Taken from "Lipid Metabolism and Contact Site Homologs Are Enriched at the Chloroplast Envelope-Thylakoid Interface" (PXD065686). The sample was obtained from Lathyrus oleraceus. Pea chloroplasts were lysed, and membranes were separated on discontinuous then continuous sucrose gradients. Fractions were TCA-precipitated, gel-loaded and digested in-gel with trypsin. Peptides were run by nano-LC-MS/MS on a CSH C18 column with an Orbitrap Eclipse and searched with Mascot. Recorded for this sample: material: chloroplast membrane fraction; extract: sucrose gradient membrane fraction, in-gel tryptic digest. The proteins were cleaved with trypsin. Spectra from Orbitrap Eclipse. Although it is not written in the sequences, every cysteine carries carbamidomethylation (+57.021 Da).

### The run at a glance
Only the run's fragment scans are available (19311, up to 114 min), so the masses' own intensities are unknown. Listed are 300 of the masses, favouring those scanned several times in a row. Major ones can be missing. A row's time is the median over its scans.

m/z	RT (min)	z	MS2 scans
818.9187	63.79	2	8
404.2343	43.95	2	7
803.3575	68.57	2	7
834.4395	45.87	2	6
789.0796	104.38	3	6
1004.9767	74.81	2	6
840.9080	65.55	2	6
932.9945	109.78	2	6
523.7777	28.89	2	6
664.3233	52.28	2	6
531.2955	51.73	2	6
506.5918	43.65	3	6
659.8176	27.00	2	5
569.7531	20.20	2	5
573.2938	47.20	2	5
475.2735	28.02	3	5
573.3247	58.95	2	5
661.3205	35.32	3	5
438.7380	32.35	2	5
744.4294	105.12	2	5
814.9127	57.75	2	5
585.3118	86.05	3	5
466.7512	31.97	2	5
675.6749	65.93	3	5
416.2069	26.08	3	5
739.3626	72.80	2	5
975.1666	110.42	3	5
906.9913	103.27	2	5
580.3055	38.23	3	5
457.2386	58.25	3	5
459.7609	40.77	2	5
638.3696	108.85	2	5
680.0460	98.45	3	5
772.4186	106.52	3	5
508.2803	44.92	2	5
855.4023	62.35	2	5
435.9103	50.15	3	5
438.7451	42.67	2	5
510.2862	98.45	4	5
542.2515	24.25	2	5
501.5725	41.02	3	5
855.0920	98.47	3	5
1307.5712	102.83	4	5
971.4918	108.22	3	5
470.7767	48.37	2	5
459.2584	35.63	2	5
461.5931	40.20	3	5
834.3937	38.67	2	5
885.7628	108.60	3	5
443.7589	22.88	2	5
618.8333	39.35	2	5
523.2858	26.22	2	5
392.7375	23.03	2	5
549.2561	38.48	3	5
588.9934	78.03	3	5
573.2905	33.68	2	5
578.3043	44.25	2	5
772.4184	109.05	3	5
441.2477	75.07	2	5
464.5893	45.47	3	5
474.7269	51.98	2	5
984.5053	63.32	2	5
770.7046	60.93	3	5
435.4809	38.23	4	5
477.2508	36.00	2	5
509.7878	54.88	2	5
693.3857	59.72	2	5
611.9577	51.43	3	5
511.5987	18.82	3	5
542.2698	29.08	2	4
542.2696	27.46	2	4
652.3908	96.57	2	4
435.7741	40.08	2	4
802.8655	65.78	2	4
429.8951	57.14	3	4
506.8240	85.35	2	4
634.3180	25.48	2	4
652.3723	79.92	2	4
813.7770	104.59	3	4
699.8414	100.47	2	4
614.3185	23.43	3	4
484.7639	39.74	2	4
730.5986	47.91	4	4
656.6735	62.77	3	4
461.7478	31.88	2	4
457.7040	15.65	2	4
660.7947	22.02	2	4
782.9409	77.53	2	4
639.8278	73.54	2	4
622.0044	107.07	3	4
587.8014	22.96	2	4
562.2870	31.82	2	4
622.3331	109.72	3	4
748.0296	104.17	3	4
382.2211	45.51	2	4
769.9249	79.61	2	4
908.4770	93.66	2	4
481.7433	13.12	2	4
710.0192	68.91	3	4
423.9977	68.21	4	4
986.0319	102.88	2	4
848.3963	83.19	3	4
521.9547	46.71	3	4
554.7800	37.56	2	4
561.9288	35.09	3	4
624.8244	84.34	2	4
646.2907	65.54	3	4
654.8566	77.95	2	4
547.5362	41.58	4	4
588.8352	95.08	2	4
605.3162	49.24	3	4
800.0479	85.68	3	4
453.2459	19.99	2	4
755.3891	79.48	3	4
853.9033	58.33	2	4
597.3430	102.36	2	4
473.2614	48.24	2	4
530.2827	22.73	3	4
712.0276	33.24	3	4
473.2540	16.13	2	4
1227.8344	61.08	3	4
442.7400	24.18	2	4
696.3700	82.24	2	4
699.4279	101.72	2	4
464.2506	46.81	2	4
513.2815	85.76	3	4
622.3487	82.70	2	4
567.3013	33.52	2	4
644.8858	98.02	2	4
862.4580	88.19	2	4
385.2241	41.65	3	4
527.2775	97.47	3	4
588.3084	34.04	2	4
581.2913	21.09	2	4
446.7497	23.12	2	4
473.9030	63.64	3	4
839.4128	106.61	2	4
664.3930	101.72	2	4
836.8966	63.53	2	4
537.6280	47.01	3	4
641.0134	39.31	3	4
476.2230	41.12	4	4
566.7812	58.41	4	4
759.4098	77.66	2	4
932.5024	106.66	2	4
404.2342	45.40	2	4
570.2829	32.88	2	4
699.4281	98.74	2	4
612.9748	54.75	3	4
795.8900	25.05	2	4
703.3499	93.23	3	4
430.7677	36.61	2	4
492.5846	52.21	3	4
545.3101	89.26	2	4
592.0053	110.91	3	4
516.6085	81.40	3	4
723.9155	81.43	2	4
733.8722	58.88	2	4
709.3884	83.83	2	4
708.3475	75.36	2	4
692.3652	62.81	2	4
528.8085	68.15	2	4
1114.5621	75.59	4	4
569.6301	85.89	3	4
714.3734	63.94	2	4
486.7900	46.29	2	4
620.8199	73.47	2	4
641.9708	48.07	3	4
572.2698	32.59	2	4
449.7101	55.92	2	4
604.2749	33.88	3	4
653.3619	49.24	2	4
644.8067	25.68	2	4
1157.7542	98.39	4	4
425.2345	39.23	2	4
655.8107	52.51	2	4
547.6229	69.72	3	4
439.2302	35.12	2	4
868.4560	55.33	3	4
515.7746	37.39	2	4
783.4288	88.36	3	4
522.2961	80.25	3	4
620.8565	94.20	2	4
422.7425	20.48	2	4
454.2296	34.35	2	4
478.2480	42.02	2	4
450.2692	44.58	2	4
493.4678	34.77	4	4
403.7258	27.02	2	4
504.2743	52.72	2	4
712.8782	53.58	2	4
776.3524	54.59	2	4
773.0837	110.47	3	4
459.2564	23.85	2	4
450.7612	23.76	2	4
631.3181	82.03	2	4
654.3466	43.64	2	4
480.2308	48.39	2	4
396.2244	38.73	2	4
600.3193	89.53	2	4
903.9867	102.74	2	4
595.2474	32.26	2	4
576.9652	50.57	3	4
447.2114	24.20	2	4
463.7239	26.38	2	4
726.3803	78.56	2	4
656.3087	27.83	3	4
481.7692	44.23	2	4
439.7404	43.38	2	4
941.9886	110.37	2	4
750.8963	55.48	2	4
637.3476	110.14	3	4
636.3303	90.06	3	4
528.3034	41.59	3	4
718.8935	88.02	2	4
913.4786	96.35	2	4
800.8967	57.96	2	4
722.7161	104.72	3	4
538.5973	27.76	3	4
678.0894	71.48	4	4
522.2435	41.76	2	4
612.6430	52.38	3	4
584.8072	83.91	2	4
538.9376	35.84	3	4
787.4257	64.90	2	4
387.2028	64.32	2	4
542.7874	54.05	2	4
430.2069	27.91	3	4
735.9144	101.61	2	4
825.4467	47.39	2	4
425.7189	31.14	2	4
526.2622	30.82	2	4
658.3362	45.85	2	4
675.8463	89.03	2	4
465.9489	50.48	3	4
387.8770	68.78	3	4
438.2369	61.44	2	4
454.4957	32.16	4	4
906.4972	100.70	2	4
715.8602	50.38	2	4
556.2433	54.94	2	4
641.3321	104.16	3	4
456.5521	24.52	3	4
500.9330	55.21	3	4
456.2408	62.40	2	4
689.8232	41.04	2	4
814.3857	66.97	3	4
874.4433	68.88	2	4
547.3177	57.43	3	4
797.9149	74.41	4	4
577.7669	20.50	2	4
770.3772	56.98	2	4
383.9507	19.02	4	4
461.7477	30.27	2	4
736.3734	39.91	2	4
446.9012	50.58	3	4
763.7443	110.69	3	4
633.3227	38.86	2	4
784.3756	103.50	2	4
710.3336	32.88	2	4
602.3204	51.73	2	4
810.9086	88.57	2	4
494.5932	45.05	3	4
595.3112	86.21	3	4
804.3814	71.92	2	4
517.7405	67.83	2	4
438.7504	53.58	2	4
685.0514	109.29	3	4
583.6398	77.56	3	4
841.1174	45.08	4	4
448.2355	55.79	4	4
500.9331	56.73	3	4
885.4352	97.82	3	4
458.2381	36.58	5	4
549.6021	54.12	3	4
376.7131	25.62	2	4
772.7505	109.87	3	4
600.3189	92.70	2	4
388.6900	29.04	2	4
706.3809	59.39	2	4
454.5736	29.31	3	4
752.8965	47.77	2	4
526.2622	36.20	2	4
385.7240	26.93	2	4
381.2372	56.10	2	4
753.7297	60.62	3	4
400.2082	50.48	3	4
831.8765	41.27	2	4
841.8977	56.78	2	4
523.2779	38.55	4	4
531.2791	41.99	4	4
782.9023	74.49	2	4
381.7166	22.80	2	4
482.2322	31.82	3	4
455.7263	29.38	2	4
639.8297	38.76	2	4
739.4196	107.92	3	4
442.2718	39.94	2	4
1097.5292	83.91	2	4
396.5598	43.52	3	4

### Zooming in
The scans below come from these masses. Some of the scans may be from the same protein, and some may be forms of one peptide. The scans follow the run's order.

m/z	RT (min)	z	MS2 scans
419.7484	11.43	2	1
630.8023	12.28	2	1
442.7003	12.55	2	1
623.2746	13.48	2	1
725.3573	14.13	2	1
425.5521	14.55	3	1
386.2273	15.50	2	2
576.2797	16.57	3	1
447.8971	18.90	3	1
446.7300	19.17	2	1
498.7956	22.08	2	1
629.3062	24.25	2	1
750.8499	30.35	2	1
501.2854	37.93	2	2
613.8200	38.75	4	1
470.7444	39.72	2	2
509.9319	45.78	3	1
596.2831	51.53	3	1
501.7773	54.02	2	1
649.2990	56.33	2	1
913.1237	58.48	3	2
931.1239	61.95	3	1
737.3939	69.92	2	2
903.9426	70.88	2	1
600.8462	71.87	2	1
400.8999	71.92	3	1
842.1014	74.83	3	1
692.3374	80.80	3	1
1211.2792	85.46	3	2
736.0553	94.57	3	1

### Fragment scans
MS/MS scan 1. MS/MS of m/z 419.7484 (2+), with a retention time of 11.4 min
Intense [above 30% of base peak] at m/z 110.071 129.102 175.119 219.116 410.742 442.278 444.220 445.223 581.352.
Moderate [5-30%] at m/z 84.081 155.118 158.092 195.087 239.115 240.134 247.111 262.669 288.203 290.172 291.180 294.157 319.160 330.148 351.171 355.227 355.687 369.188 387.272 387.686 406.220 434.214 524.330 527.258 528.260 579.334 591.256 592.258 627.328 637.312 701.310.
Marked peaks: {"y1": 175.12, "y2": 288.20, "y3": 387.27, "y4": 524.33, "y4++": 262.67, "y5": 581.35, "y5++": 291.18, "y6++": 355.23, "y1-NH3": 158.09, "b2-H2O": 240.13, "b4-H2O": 434.21, "prec-H2O++": 410.74, "internal-GHV": 294.16, "immonium K-NH3": 84.08, "immonium H": 110.07}
ID: EKGHVLR
Posterior probability: 0.99

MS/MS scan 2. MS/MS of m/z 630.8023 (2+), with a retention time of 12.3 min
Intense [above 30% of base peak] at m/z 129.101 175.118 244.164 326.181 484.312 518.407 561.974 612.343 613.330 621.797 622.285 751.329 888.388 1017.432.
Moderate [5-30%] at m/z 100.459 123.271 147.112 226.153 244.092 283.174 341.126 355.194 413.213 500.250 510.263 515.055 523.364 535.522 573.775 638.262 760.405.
Marked peaks: {"y1": 147.11, "y2": 244.16, "y4": 510.26, "y6": 760.41, "y9++": 573.78, "b2": 244.09, "b6": 751.33, "b7": 888.39, "b8": 1017.43, "y1-H2O": 129.10, "y2-H2O": 226.15, "y3-H2O": 355.19, "y8-H2O++": 500.25, "prec-H2O++": 621.80, "prec-NH3++": 622.29}
ID: NEEQHLHEPK
Posterior probability: 0.99

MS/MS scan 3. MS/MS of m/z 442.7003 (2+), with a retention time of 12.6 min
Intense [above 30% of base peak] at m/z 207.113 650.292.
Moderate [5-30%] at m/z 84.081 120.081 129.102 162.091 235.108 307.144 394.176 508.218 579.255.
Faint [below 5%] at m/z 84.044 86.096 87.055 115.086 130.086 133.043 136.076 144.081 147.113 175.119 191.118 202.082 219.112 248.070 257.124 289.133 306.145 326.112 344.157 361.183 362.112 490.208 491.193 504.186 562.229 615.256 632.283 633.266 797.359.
Marked peaks: {"y1": 147.11, "y2": 307.14, "y3": 394.18, "y4": 508.22, "y5": 579.26, "y6": 650.29, "y7": 797.36, "b2": 235.11, "b3": 306.15, "y1-H2O": 129.10, "y1-NH3": 130.09, "y2-H2O": 289.13, "y4-H2O": 490.21, "y4-NH3": 491.19, "y5-NH3": 562.23, "y6-H2O": 632.28, "y6-NH3": 633.27, "a2": 207.11, "internal-FA-CO": 191.12, "internal-NS": 202.08, "internal-FA": 219.11, "internal-SC": 248.07, "internal-AAN": 257.12, "internal-AANS": 344.16, "internal-NSC": 362.11, "immonium K-NH3": 84.08, "immonium N": 87.06, "immonium F": 120.08, "immonium C(cam)": 133.04}
ID: SFAANSCK
Posterior probability: 0.99

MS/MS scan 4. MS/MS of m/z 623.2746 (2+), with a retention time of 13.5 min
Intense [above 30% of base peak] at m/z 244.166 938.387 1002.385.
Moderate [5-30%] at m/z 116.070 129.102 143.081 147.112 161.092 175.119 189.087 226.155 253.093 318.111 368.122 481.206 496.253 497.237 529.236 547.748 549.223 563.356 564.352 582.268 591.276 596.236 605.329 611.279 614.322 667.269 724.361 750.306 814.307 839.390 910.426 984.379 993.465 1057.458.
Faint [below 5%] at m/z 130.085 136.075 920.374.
Marked peaks: {"y1": 147.11, "y2": 244.17, "y4": 496.25, "y5": 611.28, "y6": 724.36, "y7": 839.39, "y8": 910.43, "y9": 1057.46, "y9++": 529.24, "b2": 189.09, "b9": 1002.39, "y1-H2O": 129.10, "y1-NH3": 130.09, "y2-H2O": 226.16, "y9-CH4SO": 993.47, "y9-CH4SO++": 497.24, "b3-H2O": 318.11, "b9-CH4SO": 938.39, "b9-H2O": 984.38, "a2": 161.09, "prec-CH4SO++": 591.28, "internal-DH": 253.09, "internal-DHD": 368.12, "internal-DLDH": 481.21}
ID: STM[Oxidation]ADLDHDPK
Posterior probability: 0.99

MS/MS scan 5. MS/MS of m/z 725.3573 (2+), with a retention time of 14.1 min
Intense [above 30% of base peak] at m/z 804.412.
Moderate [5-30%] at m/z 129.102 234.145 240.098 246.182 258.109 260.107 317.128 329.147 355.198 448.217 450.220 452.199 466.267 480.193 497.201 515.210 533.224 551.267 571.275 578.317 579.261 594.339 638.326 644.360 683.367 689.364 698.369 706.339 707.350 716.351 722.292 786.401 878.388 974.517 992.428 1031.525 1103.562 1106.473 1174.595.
Marked peaks: {"y2": 234.15, "y4": 450.22, "y5": 578.32, "y6": 707.35, "y7": 804.41, "y9": 974.52, "y10": 1103.56, "y11": 1174.60, "y12++": 638.33, "b6": 533.22, "y1-H2O": 129.10, "y7-H2O": 786.40, "b3-H2O": 258.11, "b4-H2O": 329.15, "b6-H2O": 515.21, "prec-H2O++": 716.35, "internal-PEK": 355.20, "internal-PEKTD": 571.28}
ID: SSTAEGIPEKTDSK
Posterior probability: 0.99

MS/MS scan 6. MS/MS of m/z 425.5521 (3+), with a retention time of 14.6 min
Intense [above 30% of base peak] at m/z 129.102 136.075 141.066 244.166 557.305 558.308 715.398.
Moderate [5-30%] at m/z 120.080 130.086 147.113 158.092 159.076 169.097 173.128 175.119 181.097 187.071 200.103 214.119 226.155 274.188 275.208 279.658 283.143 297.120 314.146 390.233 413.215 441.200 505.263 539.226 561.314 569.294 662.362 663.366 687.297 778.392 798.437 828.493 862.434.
Marked peaks: {"y1": 147.11, "y2": 275.21, "y3": 390.23, "y4": 505.26, "y6": 715.40, "y7": 862.43, "b2": 214.12, "b4": 413.22, "y1-H2O": 129.10, "y1-NH3": 130.09, "y7-CH4SO": 798.44, "internal-NAQ": 314.15, "internal-PLDD": 441.20, "internal-PLDDK": 569.29}
ID: VNAQM[Oxidation]PLDDKK
Posterior probability: 0.99

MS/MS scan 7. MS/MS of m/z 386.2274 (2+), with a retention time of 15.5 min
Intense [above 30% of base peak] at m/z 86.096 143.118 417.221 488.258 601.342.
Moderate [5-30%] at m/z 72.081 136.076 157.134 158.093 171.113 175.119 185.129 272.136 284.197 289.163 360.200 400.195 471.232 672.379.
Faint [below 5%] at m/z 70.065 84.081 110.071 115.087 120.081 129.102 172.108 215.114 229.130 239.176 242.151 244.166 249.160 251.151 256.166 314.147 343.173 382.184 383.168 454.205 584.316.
Marked peaks: {"y1": 175.12, "y6": 601.34, "y7": 672.38, "b2": 171.11, "b3": 242.15, "y1-NH3": 158.09, "y6-NH3": 584.32, "a2": 143.12, "internal-AAGN": 314.15, "immonium V": 72.08, "immonium L/I": 86.10}
ID: VAAAGNIR
Posterior probability: 0.50
Alternatives: LGLQGGAR (confidence 0.25)
The fragments do not clearly separate these candidates.

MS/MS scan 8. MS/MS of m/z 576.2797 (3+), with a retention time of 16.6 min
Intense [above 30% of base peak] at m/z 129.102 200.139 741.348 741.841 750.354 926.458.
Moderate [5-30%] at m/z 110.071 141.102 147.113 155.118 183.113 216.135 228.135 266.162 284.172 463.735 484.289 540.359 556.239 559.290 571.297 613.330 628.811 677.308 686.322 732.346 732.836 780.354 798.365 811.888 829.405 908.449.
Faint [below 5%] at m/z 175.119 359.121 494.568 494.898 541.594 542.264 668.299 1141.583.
Marked peaks: {"y1": 147.11, "y2": 284.17, "y4": 484.29, "y5": 613.33, "y7": 829.41, "y8": 926.46, "y8++": 463.74, "y10": 1141.58, "y10++": 571.30, "y11++": 628.81, "y12++": 686.32, "y13++": 750.35, "b2": 228.14, "y1-H2O": 129.10, "y2-H2O": 266.16, "y8-H2O": 908.45, "y13-H2O++": 741.35, "y13-NH3++": 741.84, "a2": 200.14, "internal-SK": 216.14, "internal-QDD": 359.12, "immonium H": 110.07}
ID: NIQDDSKPSEESLHK
Posterior probability: 0.99

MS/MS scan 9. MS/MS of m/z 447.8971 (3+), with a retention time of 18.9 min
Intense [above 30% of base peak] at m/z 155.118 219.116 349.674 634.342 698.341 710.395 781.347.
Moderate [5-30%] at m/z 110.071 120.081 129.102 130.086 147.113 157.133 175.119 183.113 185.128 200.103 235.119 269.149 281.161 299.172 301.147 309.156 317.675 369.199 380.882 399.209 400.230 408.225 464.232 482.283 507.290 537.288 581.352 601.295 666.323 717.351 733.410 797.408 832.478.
Marked peaks: {"y1": 175.12, "y4": 464.23, "y5": 601.30, "y5++": 301.15, "y6": 698.34, "y6++": 349.67, "y7": 797.41, "y7++": 399.21, "y4-CH4SO": 400.23, "y5-CH4SO": 537.29, "y5-CH4SO++": 269.15, "y6-CH4SO": 634.34, "y6-CH4SO++": 317.68, "y7-CH4SO": 733.41, "y8-CH4SO": 832.48, "b2-CH4SO": 183.11, "a2": 219.12, "internal-VQA": 299.17, "immonium H": 110.07}
ID: M[Oxidation]VQAVVPHM[Oxidation]AAR
Posterior probability: 0.90
Probable co-eluting peptide: ALEVIHGR, 2+, precursor 447.76. Ions: b2 185.13, y3 369.20, y4 482.28, y5 581.35, y6 710.40

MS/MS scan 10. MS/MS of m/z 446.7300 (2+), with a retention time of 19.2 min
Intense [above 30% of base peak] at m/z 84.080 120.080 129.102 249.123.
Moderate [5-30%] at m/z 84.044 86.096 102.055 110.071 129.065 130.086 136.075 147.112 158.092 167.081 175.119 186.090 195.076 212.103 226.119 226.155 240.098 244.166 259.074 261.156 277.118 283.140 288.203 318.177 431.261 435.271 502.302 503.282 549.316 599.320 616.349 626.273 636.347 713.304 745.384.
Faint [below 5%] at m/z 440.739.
Marked peaks: {"y1": 147.11, "y2": 261.16, "y3": 318.18, "y4": 431.26, "y5": 502.30, "y7": 745.38, "b2": 277.12, "y1-H2O": 129.10, "y1-NH3": 130.09, "y6-NH3": 599.32, "a2": 249.12, "immonium E-H2O": 84.04, "immonium K-NH3": 84.08, "immonium L/I": 86.10, "immonium E": 102.06, "immonium F": 120.08}
ID: FENALGNK
Posterior probability: 0.99

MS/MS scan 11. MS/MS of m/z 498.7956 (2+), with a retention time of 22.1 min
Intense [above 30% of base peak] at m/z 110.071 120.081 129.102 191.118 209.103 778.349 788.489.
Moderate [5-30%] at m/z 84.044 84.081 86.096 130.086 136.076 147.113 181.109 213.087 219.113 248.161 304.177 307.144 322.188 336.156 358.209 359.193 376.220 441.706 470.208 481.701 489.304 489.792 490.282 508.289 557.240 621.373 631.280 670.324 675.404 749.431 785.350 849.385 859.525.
Marked peaks: {"y1": 147.11, "y2": 248.16, "y3": 376.22, "y4": 489.30, "y6": 675.40, "y7": 788.49, "y8": 859.53, "b2": 209.10, "b3": 322.19, "b5": 508.29, "b6": 621.37, "b7": 749.43, "y1-H2O": 129.10, "y1-NH3": 130.09, "y3-H2O": 358.21, "y3-NH3": 359.19, "b3-H2O": 304.18, "a2": 181.11, "prec-H2O++": 489.79, "prec-NH3++": 490.28, "immonium Q-NH3": 84.04, "immonium K-NH3": 84.08, "immonium L/I": 86.10, "immonium H": 110.07}
ID: HALSVLQTK
Posterior probability: 0.99
Probable co-eluting peptide: NPDLSYCK, 2+, precursor 498.73. Ions: y2 307.14, y3 470.21, y4 557.24, y5 670.32, y6 785.35

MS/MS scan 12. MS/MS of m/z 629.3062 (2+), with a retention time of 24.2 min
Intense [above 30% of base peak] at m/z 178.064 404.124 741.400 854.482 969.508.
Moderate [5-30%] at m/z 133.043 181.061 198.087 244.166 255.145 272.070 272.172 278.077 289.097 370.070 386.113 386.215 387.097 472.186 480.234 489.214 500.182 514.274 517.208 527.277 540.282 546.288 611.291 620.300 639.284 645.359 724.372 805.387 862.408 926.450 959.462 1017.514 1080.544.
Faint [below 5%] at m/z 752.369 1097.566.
Marked peaks: {"y2": 272.17, "y3": 386.22, "y4": 514.27, "y6": 741.40, "y7": 854.48, "y8": 969.51, "y9": 1097.57, "b2": 289.10, "b3": 404.12, "b4": 517.21, "y2-NH3": 255.15, "y5-NH3": 611.29, "y6-NH3": 724.37, "y9-NH3": 1080.54, "y9-H2O++": 540.28, "b2-NH3": 272.07, "b3-H2O": 386.11, "b3-NH3": 387.10, "b4-NH3": 500.18, "a1": 133.04, "a4": 489.21, "prec-H2O++": 620.30}
ID: CQDLINQNPR
Posterior probability: 0.99
Probable co-eluting peptide: IRPCPSTNPGCVSTNPK, 3+, precursor 628.97. Ions: y2 244.17, b4 527.28, y5 546.29, y6 645.36, y7 805.39, y8 862.41, b8 926.45, y9 959.46

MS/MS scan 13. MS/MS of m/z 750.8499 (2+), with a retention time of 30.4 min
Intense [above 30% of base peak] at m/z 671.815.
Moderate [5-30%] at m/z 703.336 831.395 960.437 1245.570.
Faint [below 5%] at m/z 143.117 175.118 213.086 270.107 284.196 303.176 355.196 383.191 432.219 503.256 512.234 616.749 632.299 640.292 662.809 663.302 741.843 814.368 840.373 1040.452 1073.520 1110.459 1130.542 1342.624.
Marked peaks: {"y1": 175.12, "y2": 303.18, "y3": 432.22, "y4": 503.26, "y5": 632.30, "y6": 703.34, "y7": 831.40, "y8": 960.44, "y9": 1073.52, "y10": 1130.54, "y11": 1245.57, "y12": 1342.62, "y12++": 671.82, "y7-NH3": 814.37, "y12-H2O++": 662.81, "y12-NH3++": 663.30, "prec-H2O++": 741.84, "internal-PN[Deamidated]": 213.09, "internal-PN[Deamidated]G": 270.11, "internal-PN[Deamidated]GL": 383.19, "internal-PN[Deamidated]GLE": 512.23, "internal-PN[Deamidated]GLEQ": 640.29}
ID: GTPN[Deamidated]GLEQAEAEQR
Posterior probability: 0.99

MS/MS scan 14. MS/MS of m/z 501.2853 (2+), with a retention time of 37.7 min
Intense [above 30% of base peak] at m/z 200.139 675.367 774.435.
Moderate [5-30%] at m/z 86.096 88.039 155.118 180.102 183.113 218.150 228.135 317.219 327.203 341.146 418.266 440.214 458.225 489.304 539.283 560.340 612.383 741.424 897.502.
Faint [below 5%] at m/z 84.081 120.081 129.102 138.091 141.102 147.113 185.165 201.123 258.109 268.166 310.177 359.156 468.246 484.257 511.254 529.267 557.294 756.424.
Marked peaks: {"y1": 147.11, "y2": 218.15, "y3": 317.22, "y4": 418.27, "y5": 489.30, "y6": 560.34, "y7": 675.37, "y8": 774.44, "b2": 228.14, "b3": 327.20, "y1-H2O": 129.10, "y2-NH3": 201.12, "y8-H2O": 756.42, "b3-NH3": 310.18, "a2": 200.14, "internal-DAA": 258.11, "internal-DAAT": 359.16, "immonium K-NH3": 84.08, "immonium L/I": 86.10, "immonium D": 88.04}
ID: NLVDAATVAK
Posterior probability: 0.99

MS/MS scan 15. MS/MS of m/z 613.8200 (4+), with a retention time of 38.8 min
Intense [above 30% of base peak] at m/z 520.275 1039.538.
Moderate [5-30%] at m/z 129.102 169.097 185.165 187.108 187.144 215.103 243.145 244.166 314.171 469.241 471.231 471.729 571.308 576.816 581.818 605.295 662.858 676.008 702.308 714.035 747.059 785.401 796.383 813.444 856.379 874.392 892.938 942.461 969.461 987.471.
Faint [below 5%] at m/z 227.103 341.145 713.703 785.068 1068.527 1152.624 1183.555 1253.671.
Marked peaks: {"y2": 244.17, "y3++": 187.11, "y5": 571.31, "y7": 813.44, "y9": 1039.54, "y9++": 520.28, "y10": 1152.62, "y10++": 576.82, "y11": 1253.67, "y12++": 662.86, "y18+++": 676.01, "y19+++": 713.70, "y21+++": 785.07, "b2": 215.10, "b3": 314.17, "y1-H2O": 129.10, "internal-PE": 227.10, "internal-NK": 243.15, "internal-PEN": 341.15, "internal-PENK": 469.24, "y19+++ isotope": 714.04, "y21+++ isotope": 785.40}
ID: VDVINKESNEATIPENKPTEPK
Posterior probability: 0.99

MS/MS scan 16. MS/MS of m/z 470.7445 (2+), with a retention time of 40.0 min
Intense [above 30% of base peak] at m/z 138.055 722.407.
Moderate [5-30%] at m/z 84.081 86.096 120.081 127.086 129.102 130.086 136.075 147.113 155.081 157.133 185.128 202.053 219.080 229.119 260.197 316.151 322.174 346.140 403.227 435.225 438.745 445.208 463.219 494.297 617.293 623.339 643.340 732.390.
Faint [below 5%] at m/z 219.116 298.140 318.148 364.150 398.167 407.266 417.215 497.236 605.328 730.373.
Marked peaks: {"y1": 147.11, "y2": 260.20, "y3": 407.27, "y4": 494.30, "y5": 623.34, "y6": 722.41, "y7++": 435.23, "b2": 219.08, "b3": 318.15, "y1-H2O": 129.10, "y1-NH3": 130.09, "y5-H2O": 605.33, "y7-CH4SO++": 403.23, "b2-CH4SO": 155.08, "b6-CH4SO": 617.29, "b7-CH4SO": 730.37, "prec-CH4SO++": 438.75, "internal-VES-H2O": 298.14, "internal-VES": 316.15, "internal-ESF-H2O": 346.14, "internal-ESF": 364.15, "internal-VESF": 463.22, "immonium K-NH3": 84.08, "immonium L/I": 86.10, "immonium F": 120.08}
ID: AM[Oxidation]VESFIK
Posterior probability: 0.99

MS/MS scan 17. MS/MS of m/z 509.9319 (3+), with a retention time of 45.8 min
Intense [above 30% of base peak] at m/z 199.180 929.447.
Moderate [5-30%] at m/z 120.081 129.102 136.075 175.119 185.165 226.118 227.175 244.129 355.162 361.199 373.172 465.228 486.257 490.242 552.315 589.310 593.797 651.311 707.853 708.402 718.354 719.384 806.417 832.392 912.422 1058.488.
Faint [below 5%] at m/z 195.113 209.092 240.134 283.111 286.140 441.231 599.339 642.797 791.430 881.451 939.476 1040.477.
Marked peaks: {"y1": 175.12, "y2": 361.20, "y3": 490.24, "y4": 589.31, "y5": 718.35, "y6": 832.39, "y7": 929.45, "y7++": 465.23, "y8": 1058.49, "y9++": 593.80, "y10++": 651.31, "y11++": 707.85, "b2": 227.18, "b5": 599.34, "b8": 939.48, "y7-NH3": 912.42, "y8-H2O": 1040.48, "y10-NH3++": 642.80, "a2": 199.18, "internal-DK": 244.13, "internal-DKE-H2O": 355.16, "internal-DKE": 373.17, "internal-IDKE": 486.26}
ID: LIDKEPNEVEWR
Posterior probability: 0.99

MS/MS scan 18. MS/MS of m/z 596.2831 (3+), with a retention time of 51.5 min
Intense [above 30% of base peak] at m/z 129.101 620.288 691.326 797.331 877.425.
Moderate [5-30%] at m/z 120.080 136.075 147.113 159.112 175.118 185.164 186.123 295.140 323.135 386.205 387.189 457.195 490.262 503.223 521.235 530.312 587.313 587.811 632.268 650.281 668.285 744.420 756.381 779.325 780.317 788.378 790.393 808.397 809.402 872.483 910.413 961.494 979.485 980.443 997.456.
Marked peaks: {"y1": 147.11, "y5": 620.29, "y6": 691.33, "y7": 790.39, "y8": 877.43, "b6": 668.29, "b7": 797.33, "b8": 910.41, "y1-H2O": 129.10, "y3-H2O": 386.21, "y3-NH3": 387.19, "b3-H2O": 323.14, "b5-H2O": 521.24, "b6-H2O": 650.28, "b7-H2O": 779.33, "internal-PTEE": 457.20}
ID: EPNPTEEISVASEQEK
Posterior probability: 0.90

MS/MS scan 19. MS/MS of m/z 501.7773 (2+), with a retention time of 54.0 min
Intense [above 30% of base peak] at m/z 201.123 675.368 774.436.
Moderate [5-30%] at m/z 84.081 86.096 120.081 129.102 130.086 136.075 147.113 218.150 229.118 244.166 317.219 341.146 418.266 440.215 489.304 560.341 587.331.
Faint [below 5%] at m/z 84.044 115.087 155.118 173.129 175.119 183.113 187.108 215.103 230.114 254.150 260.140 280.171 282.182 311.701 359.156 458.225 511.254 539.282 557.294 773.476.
Against scan 14, the neutral mass is about 0.98 Da heavier. Shared peaks include scan 14's y1, y2, y3, y4, y5, y6, y7 and y8. Shifted by that mass: that scan's b2 to 229.12.
Marked peaks: {"y1": 147.11, "y2": 218.15, "y3": 317.22, "y4": 418.27, "y5": 489.30, "y6": 560.34, "y7": 675.37, "y8": 774.44, "b2": 229.12, "y1-H2O": 129.10, "y1-NH3": 130.09, "a2": 201.12, "internal-VD-CO": 187.11, "internal-VD": 215.10, "internal-DAAT": 359.16, "immonium K-NH3": 84.08, "immonium L/I": 86.10}
ID: N[Deamidated]LVDAATVAK
Posterior probability: 0.98

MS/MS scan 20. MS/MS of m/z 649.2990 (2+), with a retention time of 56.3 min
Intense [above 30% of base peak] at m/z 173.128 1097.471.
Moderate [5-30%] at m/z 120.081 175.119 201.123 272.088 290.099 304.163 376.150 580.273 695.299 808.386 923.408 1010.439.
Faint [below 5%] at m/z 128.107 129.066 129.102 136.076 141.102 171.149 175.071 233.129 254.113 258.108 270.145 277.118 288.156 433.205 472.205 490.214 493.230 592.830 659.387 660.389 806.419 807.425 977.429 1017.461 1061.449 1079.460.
Marked peaks: {"y1": 175.12, "y2": 304.16, "y3": 433.21, "y4": 580.27, "y5": 695.30, "y6": 808.39, "y7": 923.41, "y8": 1010.44, "y9": 1097.47, "b2": 201.12, "b3": 288.16, "b5": 490.21, "y9-H2O": 1079.46, "b3-H2O": 270.15, "b5-H2O": 472.21, "a2": 173.13, "internal-SS": 175.07, "internal-SSD-H2O": 272.09, "internal-FE": 277.12, "internal-SSD": 290.10, "immonium F": 120.08}
ID: SISSDIDFEER
Posterior probability: 0.99

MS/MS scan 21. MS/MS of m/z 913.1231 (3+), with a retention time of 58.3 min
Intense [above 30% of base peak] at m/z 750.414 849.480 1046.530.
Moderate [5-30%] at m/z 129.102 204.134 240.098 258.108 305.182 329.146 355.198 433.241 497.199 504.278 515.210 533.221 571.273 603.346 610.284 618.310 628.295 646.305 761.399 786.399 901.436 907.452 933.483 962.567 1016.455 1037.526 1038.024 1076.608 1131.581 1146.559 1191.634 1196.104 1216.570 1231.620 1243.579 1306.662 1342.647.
Marked peaks: {"y2": 204.13, "y3": 305.18, "y5": 433.24, "y6": 504.28, "y7": 603.35, "y8": 750.41, "y9": 849.48, "y10": 962.57, "y11": 1076.61, "y12": 1191.63, "y13": 1306.66, "y15++": 761.40, "y18++": 933.48, "y20++": 1046.53, "y22++": 1131.58, "y23++": 1196.10, "y24++": 1231.62, "b6": 533.22, "b7": 646.31, "b12": 1216.57, "y1-H2O": 129.10, "y20-H2O++": 1037.53, "y20-NH3++": 1038.02, "b3-H2O": 258.11, "b4-H2O": 329.15, "b6-H2O": 515.21, "b7-H2O": 628.30, "a7": 618.31, "prec-NH3+++": 907.45, "internal-PEK": 355.20, "internal-PEKTD": 571.27}
ID: SSTAEGIPEKTDSKDDNLVFVAGATGK
Posterior probability: 0.99

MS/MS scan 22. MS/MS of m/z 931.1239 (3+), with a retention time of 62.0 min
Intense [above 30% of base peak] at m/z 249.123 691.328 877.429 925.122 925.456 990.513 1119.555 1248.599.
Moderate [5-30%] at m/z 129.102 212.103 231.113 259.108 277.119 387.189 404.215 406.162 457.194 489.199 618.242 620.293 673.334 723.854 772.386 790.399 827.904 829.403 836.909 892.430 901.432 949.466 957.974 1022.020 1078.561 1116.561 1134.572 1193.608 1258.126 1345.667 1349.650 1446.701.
Relative to scan 18, the neutral mass is about 1004.52 Da heavier. Shared peaks include scan 18's y5, y6 and y7.
Marked peaks: {"y3": 404.22, "y5": 620.29, "y6": 691.33, "y7": 790.40, "y9": 990.51, "y10": 1119.56, "y11": 1248.60, "y12": 1349.65, "y13": 1446.70, "y13++": 723.85, "y15++": 829.40, "y18++": 1022.02, "y19++": 1078.56, "y21++": 1193.61, "y22++": 1258.13, "b2": 277.12, "b3": 406.16, "b7": 877.43, "b9": 1134.57, "b11": 1345.67, "b11++": 673.33, "b13++": 772.39, "b14++": 836.91, "b15++": 901.43, "b16++": 957.97, "y1-H2O": 129.10, "y3-NH3": 387.19, "b2-H2O": 259.11, "b4-H2O": 489.20, "b5-H2O": 618.24, "b9-H2O": 1116.56, "b14-H2O++": 827.90, "b15-H2O++": 892.43, "b16-NH3++": 949.47, "a2": 249.12, "prec-H2O+++": 925.12, "prec-NH3+++": 925.46, "internal-PN": 212.10, "internal-PTEE": 457.19}
ID: EFETELKKEPNPTEEISVASEQEK
Posterior probability: 0.99

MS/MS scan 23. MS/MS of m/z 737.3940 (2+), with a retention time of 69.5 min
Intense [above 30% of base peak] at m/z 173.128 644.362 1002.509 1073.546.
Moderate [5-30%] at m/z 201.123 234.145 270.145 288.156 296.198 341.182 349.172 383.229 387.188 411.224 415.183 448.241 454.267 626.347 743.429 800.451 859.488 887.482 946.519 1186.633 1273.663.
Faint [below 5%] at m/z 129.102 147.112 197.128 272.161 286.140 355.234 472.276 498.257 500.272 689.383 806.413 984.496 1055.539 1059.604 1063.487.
Marked peaks: {"y1": 147.11, "y2": 234.15, "y3": 349.17, "y4": 448.24, "y6": 644.36, "y7": 743.43, "y8": 800.45, "y9": 887.48, "y10": 1002.51, "y11": 1073.55, "y12": 1186.63, "y13": 1273.66, "b2": 201.12, "b3": 288.16, "b5": 472.28, "y1-H2O": 129.10, "y6-H2O": 626.35, "y10-H2O": 984.50, "y11-H2O": 1055.54, "b3-H2O": 270.15, "b4-H2O": 383.23, "b5-H2O": 454.27, "a2": 173.13, "internal-VP": 197.13, "internal-SLA": 272.16, "internal-VPV": 296.20, "internal-SGVP": 341.18, "internal-SLAD": 387.19, "internal-PVVD": 411.22, "internal-PVVDS": 498.26}
ID: SLSLADSGVPVVDSK
Posterior probability: 0.99

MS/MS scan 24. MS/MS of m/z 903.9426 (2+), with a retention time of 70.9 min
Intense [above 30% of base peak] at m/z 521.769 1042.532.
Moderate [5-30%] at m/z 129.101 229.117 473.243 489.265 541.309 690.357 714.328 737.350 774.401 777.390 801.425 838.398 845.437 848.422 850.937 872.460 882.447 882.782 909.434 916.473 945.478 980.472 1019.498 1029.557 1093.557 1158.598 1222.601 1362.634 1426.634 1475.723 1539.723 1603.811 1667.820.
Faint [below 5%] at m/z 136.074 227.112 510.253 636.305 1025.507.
Marked peaks: {"y5": 489.27, "y6": 636.31, "y7": 737.35, "y8": 838.40, "y9": 909.43, "y10": 980.47, "y11": 1093.56, "y12": 1222.60, "b2": 229.12, "b6": 714.33, "y1-H2O": 129.10, "y8-CH4SO": 774.40, "y9-CH4SO": 845.44, "y10-CH4SO": 916.47, "y11-CH4SO": 1029.56, "y12-CH4SO": 1158.60}
ID: LDVEQELAATTM[Oxidation]PSSAK
Posterior probability: 0.99
Probable co-eluting peptide: SRPLSPYAM[Oxidation]YEDLKPPASPSPSFR, 3+, precursor 903.78. Ions: b5 541.31, y6 690.36, y7 777.39, b7 801.43, y8 848.42, b8 872.46, y9 945.48, b9 1019.50, y10 1042.53, b12 1426.63, b13 1539.72, b14 1667.82

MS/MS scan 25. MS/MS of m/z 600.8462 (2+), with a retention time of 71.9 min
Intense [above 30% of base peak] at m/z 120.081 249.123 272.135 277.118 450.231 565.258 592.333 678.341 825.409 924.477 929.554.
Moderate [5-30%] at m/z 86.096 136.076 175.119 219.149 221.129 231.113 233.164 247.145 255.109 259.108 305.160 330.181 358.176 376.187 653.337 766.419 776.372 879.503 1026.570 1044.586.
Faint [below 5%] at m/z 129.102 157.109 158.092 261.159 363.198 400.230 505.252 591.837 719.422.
Marked peaks: {"y1": 175.12, "y6": 719.42, "y8": 929.55, "y9": 1044.59, "b2": 272.14, "b6": 653.34, "b7": 766.42, "b8": 879.50, "b9": 1026.57, "y1-H2O": 157.11, "y1-NH3": 158.09, "y2-NH3": 305.16, "b2-NH3": 255.11, "prec-H2O++": 591.84, "prec-NH3++": 592.33, "immonium L/I": 86.10, "immonium F": 120.08}
ID: RDPLGNLIFR
Posterior probability: 0.99
Probable co-eluting peptide: EFVFLDSSTR, 2+, precursor 600.80. Ions: b2 277.12, y3 363.20, b3 376.19, y4 450.23, y5 565.26, y6 678.34, y7 825.41, y8 924.48

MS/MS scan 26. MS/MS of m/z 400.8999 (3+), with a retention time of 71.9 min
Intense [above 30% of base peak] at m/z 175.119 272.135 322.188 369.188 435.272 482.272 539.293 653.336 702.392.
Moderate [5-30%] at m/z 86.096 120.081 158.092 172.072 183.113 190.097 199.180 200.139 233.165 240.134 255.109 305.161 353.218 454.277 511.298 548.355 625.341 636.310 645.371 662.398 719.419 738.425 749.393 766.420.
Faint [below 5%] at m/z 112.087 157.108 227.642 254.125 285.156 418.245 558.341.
Same neutral mass as scan 25, at another charge and at about the same time. Recurring here: that scan's b2, b6, b7, y1 and y6.
Marked peaks: {"y1": 175.12, "y2": 322.19, "y3": 435.27, "y4": 548.36, "y5": 662.40, "y6": 719.42, "b2": 272.14, "b3": 369.19, "b4": 482.27, "b5": 539.29, "b6": 653.34, "b7": 766.42, "y1-H2O": 157.11, "y1-NH3": 158.09, "y2-NH3": 305.16, "y3-NH3": 418.25, "y5-NH3": 645.37, "y6-NH3": 702.39, "b2-H2O": 254.13, "b2-NH3": 255.11, "b6-NH3": 636.31, "b7-NH3": 749.39, "a4": 454.28, "a5": 511.30, "a6": 625.34, "a7": 738.43, "internal-GN": 172.07, "internal-LGN": 285.16, "immonium L/I": 86.10, "immonium R-NH3": 112.09, "immonium F": 120.08}
ID: RDPLGNLIFR
Posterior probability: 0.99

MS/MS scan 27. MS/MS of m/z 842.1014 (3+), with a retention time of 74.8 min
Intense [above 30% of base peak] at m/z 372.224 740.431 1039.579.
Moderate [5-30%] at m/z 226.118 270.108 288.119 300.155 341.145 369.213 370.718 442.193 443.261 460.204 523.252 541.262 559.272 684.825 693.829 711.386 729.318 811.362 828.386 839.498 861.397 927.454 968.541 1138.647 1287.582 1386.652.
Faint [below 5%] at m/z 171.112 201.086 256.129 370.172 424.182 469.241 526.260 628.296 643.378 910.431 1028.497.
Marked peaks: {"y3": 372.22, "y4": 443.26, "y6": 643.38, "y7": 740.43, "y7++": 370.72, "y8": 839.50, "y9": 968.54, "y10": 1039.58, "y11": 1138.65, "b3": 288.12, "b5": 460.20, "b6": 559.27, "b9": 861.40, "b14": 1287.58, "b15": 1386.65, "b3-H2O": 270.11, "b4-H2O": 341.15, "b5-H2O": 442.19, "b6-H2O": 541.26, "b7-H2O": 628.30, "internal-VA": 171.11, "internal-AE": 201.09, "internal-PQ": 226.12, "internal-TGP": 256.13, "internal-VAE": 300.16, "internal-PSIA": 369.21, "internal-NTGP": 370.17, "internal-PSANV": 469.24}
ID: ADTATVSNTGPSANVVAEVPSIAPQK
Posterior probability: 0.99

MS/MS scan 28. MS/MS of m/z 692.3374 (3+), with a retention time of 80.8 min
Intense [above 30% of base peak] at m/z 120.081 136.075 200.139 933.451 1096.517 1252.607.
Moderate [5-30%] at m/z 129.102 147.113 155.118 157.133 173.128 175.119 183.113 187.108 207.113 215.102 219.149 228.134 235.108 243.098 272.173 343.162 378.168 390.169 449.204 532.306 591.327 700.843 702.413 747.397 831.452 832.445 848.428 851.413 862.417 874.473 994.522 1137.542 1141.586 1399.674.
Marked peaks: {"y1": 147.11, "y6": 747.40, "y7": 862.42, "y8": 933.45, "y9": 1096.52, "y11": 1252.61, "y12": 1399.67, "b2": 228.13, "b3": 343.16, "y1-H2O": 129.10, "a2": 200.14, "internal-DV-CO": 187.11, "internal-YA-CO": 207.11, "internal-DV": 215.10, "internal-YA": 235.11, "internal-DVY": 378.17, "internal-DVYA": 449.20, "immonium F": 120.08, "immonium Y": 136.08}
ID: NIDVYAFGVYADDDEIKK
Posterior probability: 0.99

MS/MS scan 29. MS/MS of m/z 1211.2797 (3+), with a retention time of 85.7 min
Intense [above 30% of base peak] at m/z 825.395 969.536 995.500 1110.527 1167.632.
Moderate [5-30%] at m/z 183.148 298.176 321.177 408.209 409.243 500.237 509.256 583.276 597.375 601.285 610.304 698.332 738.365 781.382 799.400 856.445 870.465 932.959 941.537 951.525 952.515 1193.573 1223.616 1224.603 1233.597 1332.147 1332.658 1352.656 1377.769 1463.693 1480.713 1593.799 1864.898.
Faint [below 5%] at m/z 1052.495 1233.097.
Marked peaks: {"y3": 321.18, "y4": 408.21, "y5": 509.26, "y6": 610.30, "y7": 738.37, "y8": 825.40, "y10": 995.50, "y11": 1110.53, "y12": 1223.62, "y13": 1352.66, "y14": 1480.71, "y15": 1593.80, "y18": 1864.90, "y18++": 932.96, "y24++": 1233.10, "y26++": 1332.15, "b5": 597.38, "b8": 870.47, "b9": 969.54, "b11": 1167.63, "b13": 1377.77, "y14-NH3": 1463.69, "b9-H2O": 951.53, "b9-NH3": 952.52, "a9": 941.54, "internal-VPT": 298.18, "internal-PTPI": 409.24, "internal-PISSD": 500.24, "internal-PISSDT": 601.29, "y24++ isotope": 1233.60, "y26++ isotope": 1332.66}
ID: KQINISDAVPTPISSDTPSSIQEIDGISQTTSSSK
Posterior probability: 0.99

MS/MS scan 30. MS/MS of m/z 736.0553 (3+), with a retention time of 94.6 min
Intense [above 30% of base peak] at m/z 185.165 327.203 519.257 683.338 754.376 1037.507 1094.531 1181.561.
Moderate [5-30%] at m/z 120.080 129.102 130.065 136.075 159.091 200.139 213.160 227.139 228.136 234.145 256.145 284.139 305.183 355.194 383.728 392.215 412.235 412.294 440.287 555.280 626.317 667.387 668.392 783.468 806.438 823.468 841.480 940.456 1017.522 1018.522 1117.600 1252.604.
Marked peaks: {"y2": 234.15, "y3": 305.18, "y4": 392.22, "y5": 555.28, "y6": 626.32, "y7": 683.34, "y8": 754.38, "y9": 940.46, "y10": 1037.51, "y10++": 519.26, "y11": 1094.53, "y12": 1181.56, "y13": 1252.60, "b2": 213.16, "b3": 327.20, "b4": 440.29, "b9": 841.48, "y1-H2O": 129.10, "b9-H2O": 823.47, "a2": 185.17, "a4": 412.29, "internal-NI-CO": 200.14, "internal-NI": 228.14, "internal-PW-CO": 256.15, "internal-PW": 284.14, "immonium Y": 136.08, "immonium W": 159.09}
ID: IVNIGSVTGLASGPWAGAYSASK
Posterior probability: 0.99

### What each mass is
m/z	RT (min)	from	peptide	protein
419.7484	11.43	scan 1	EKGHVLR	Chalcone isomerase domain-containing protein (A0A9D4XV48)
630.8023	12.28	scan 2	NEEQHLHEPK	TIC62
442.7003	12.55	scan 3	SFAANSCK	Ketoreductase domain-containing protein (A0A9D5AHQ7)
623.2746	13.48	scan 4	STM[Oxidation]ADLDHDPK	Ketoreductase domain-containing protein (A0A9D5AHQ7)
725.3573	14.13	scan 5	SSTAEGIPEKTDSK	TIC62
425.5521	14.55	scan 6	VNAQM[Oxidation]PLDDKK	Dephospho-CoA kinase (A0A9D4XTV7)
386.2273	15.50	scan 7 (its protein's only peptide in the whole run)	VAAAGNIR (only a guess)	AMP deaminase (A0A9D4XZK2), if the peptide is right (rests on one peptide)
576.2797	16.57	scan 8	NIQDDSKPSEESLHK	DNA-binding protein PD2 (O04697)
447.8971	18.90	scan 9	M[Oxidation]VQAVVPHM[Oxidation]AAR	Ketoreductase domain-containing protein (A0A9D5AHQ7)
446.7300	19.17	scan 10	FENALGNK	DNA-binding protein PD2 (O04697)
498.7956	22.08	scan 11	HALSVLQTK	AMP-activated protein kinase glycogen-binding domain-containing protein (A0A9D4W5Z8)
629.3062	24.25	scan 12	CQDLINQNPR	Chloroplast lumen common family protein (A0A9D4WP59)
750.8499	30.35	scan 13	GTPN[Deamidated]GLEQAEAEQR	Thioredoxin domain-containing protein (A0A9D4W8A5)
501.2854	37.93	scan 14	NLVDAATVAK	TIC62
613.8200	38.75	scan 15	VDVINKESNEATIPENKPTEPK	DNA-binding protein PD2 (O04697)
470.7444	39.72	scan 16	AM[Oxidation]VESFIK	DNA-binding protein PD2 (O04697)
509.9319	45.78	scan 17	LIDKEPNEVEWR	Chloroplast lumen common family protein (A0A9D4WP59)
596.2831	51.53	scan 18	EPNPTEEISVASEQEK	TATA
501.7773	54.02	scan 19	N[Deamidated]LVDAATVAK	TIC62
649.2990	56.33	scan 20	SISSDIDFEER	Uncharacterized protein (A0A9D5A003)
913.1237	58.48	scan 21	SSTAEGIPEKTDSKDDNLVFVAGATGK	TIC62
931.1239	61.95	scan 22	EFETELKKEPNPTEEISVASEQEK	TATA
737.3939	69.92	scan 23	SLSLADSGVPVVDSK	Chalcone isomerase domain-containing protein (A0A9D4XV48)
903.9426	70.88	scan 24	LDVEQELAATTM[Oxidation]PSSAK	DNA-binding protein PD2 (O04697)
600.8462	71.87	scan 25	RDPLGNLIFR	HNH nuclease domain-containing protein (A0A9D5ALM9)
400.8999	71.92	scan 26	RDPLGNLIFR	HNH nuclease domain-containing protein (A0A9D5ALM9)
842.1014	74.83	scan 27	ADTATVSNTGPSANVVAEVPSIAPQK	TIC62
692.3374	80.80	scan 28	NIDVYAFGVYADDDEIKK	Chalcone isomerase domain-containing protein (A0A9D4XV48)
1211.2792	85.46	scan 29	KQINISDAVPTPISSDTPSSIQEIDGISQTTSSSK	TIC62
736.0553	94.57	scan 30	IVNIGSVTGLASGPWAGAYSASK	Ketoreductase domain-containing protein (A0A9D5AHQ7)

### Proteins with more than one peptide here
- Scans 1, 23 and 28: 3 peptides of Chalcone isomerase domain-containing protein (KIW84_032202, A0A9D4XV48). These scans cover residues 71-85, 115-132 and 227-233 of its 281 residues.
- Scans 2, 5, 14, 19, 21, 27 and 29: 6 peptides of Protein TIC 62, chloroplastic (TIC62, Q8SKU2). These scans cover residues 73-99, 200-209, 349-374, 412-446 and 499-508 of its 534 residues.
- Scans 3, 4, 9 and 30: 4 peptides of Ketoreductase domain-containing protein (KIW84_052652, A0A9D5AHQ7). These scans cover residues 32-39, 48-58, 123-134 and 139-161 of its 283 residues.
- Scans 8, 10, 15, 16 and 24: 5 peptides of DNA-binding protein PD2 (O04697). These scans cover residues 37-44, 375-413, 484-491 and 538-552 of its 632 residues.
- Scans 12 and 17: 2 peptides of Chloroplast lumen common family protein (KIW84_052083, A0A9D4WP59). These scans cover residues 165-176 and 270-279 of its 348 residues.
- Scans 18 and 22: 2 peptides of Sec-independent protein translocase protein TATA, chloroplastic (TATA, Q9XH46). These scans cover residues 102-125 of its 137 residues.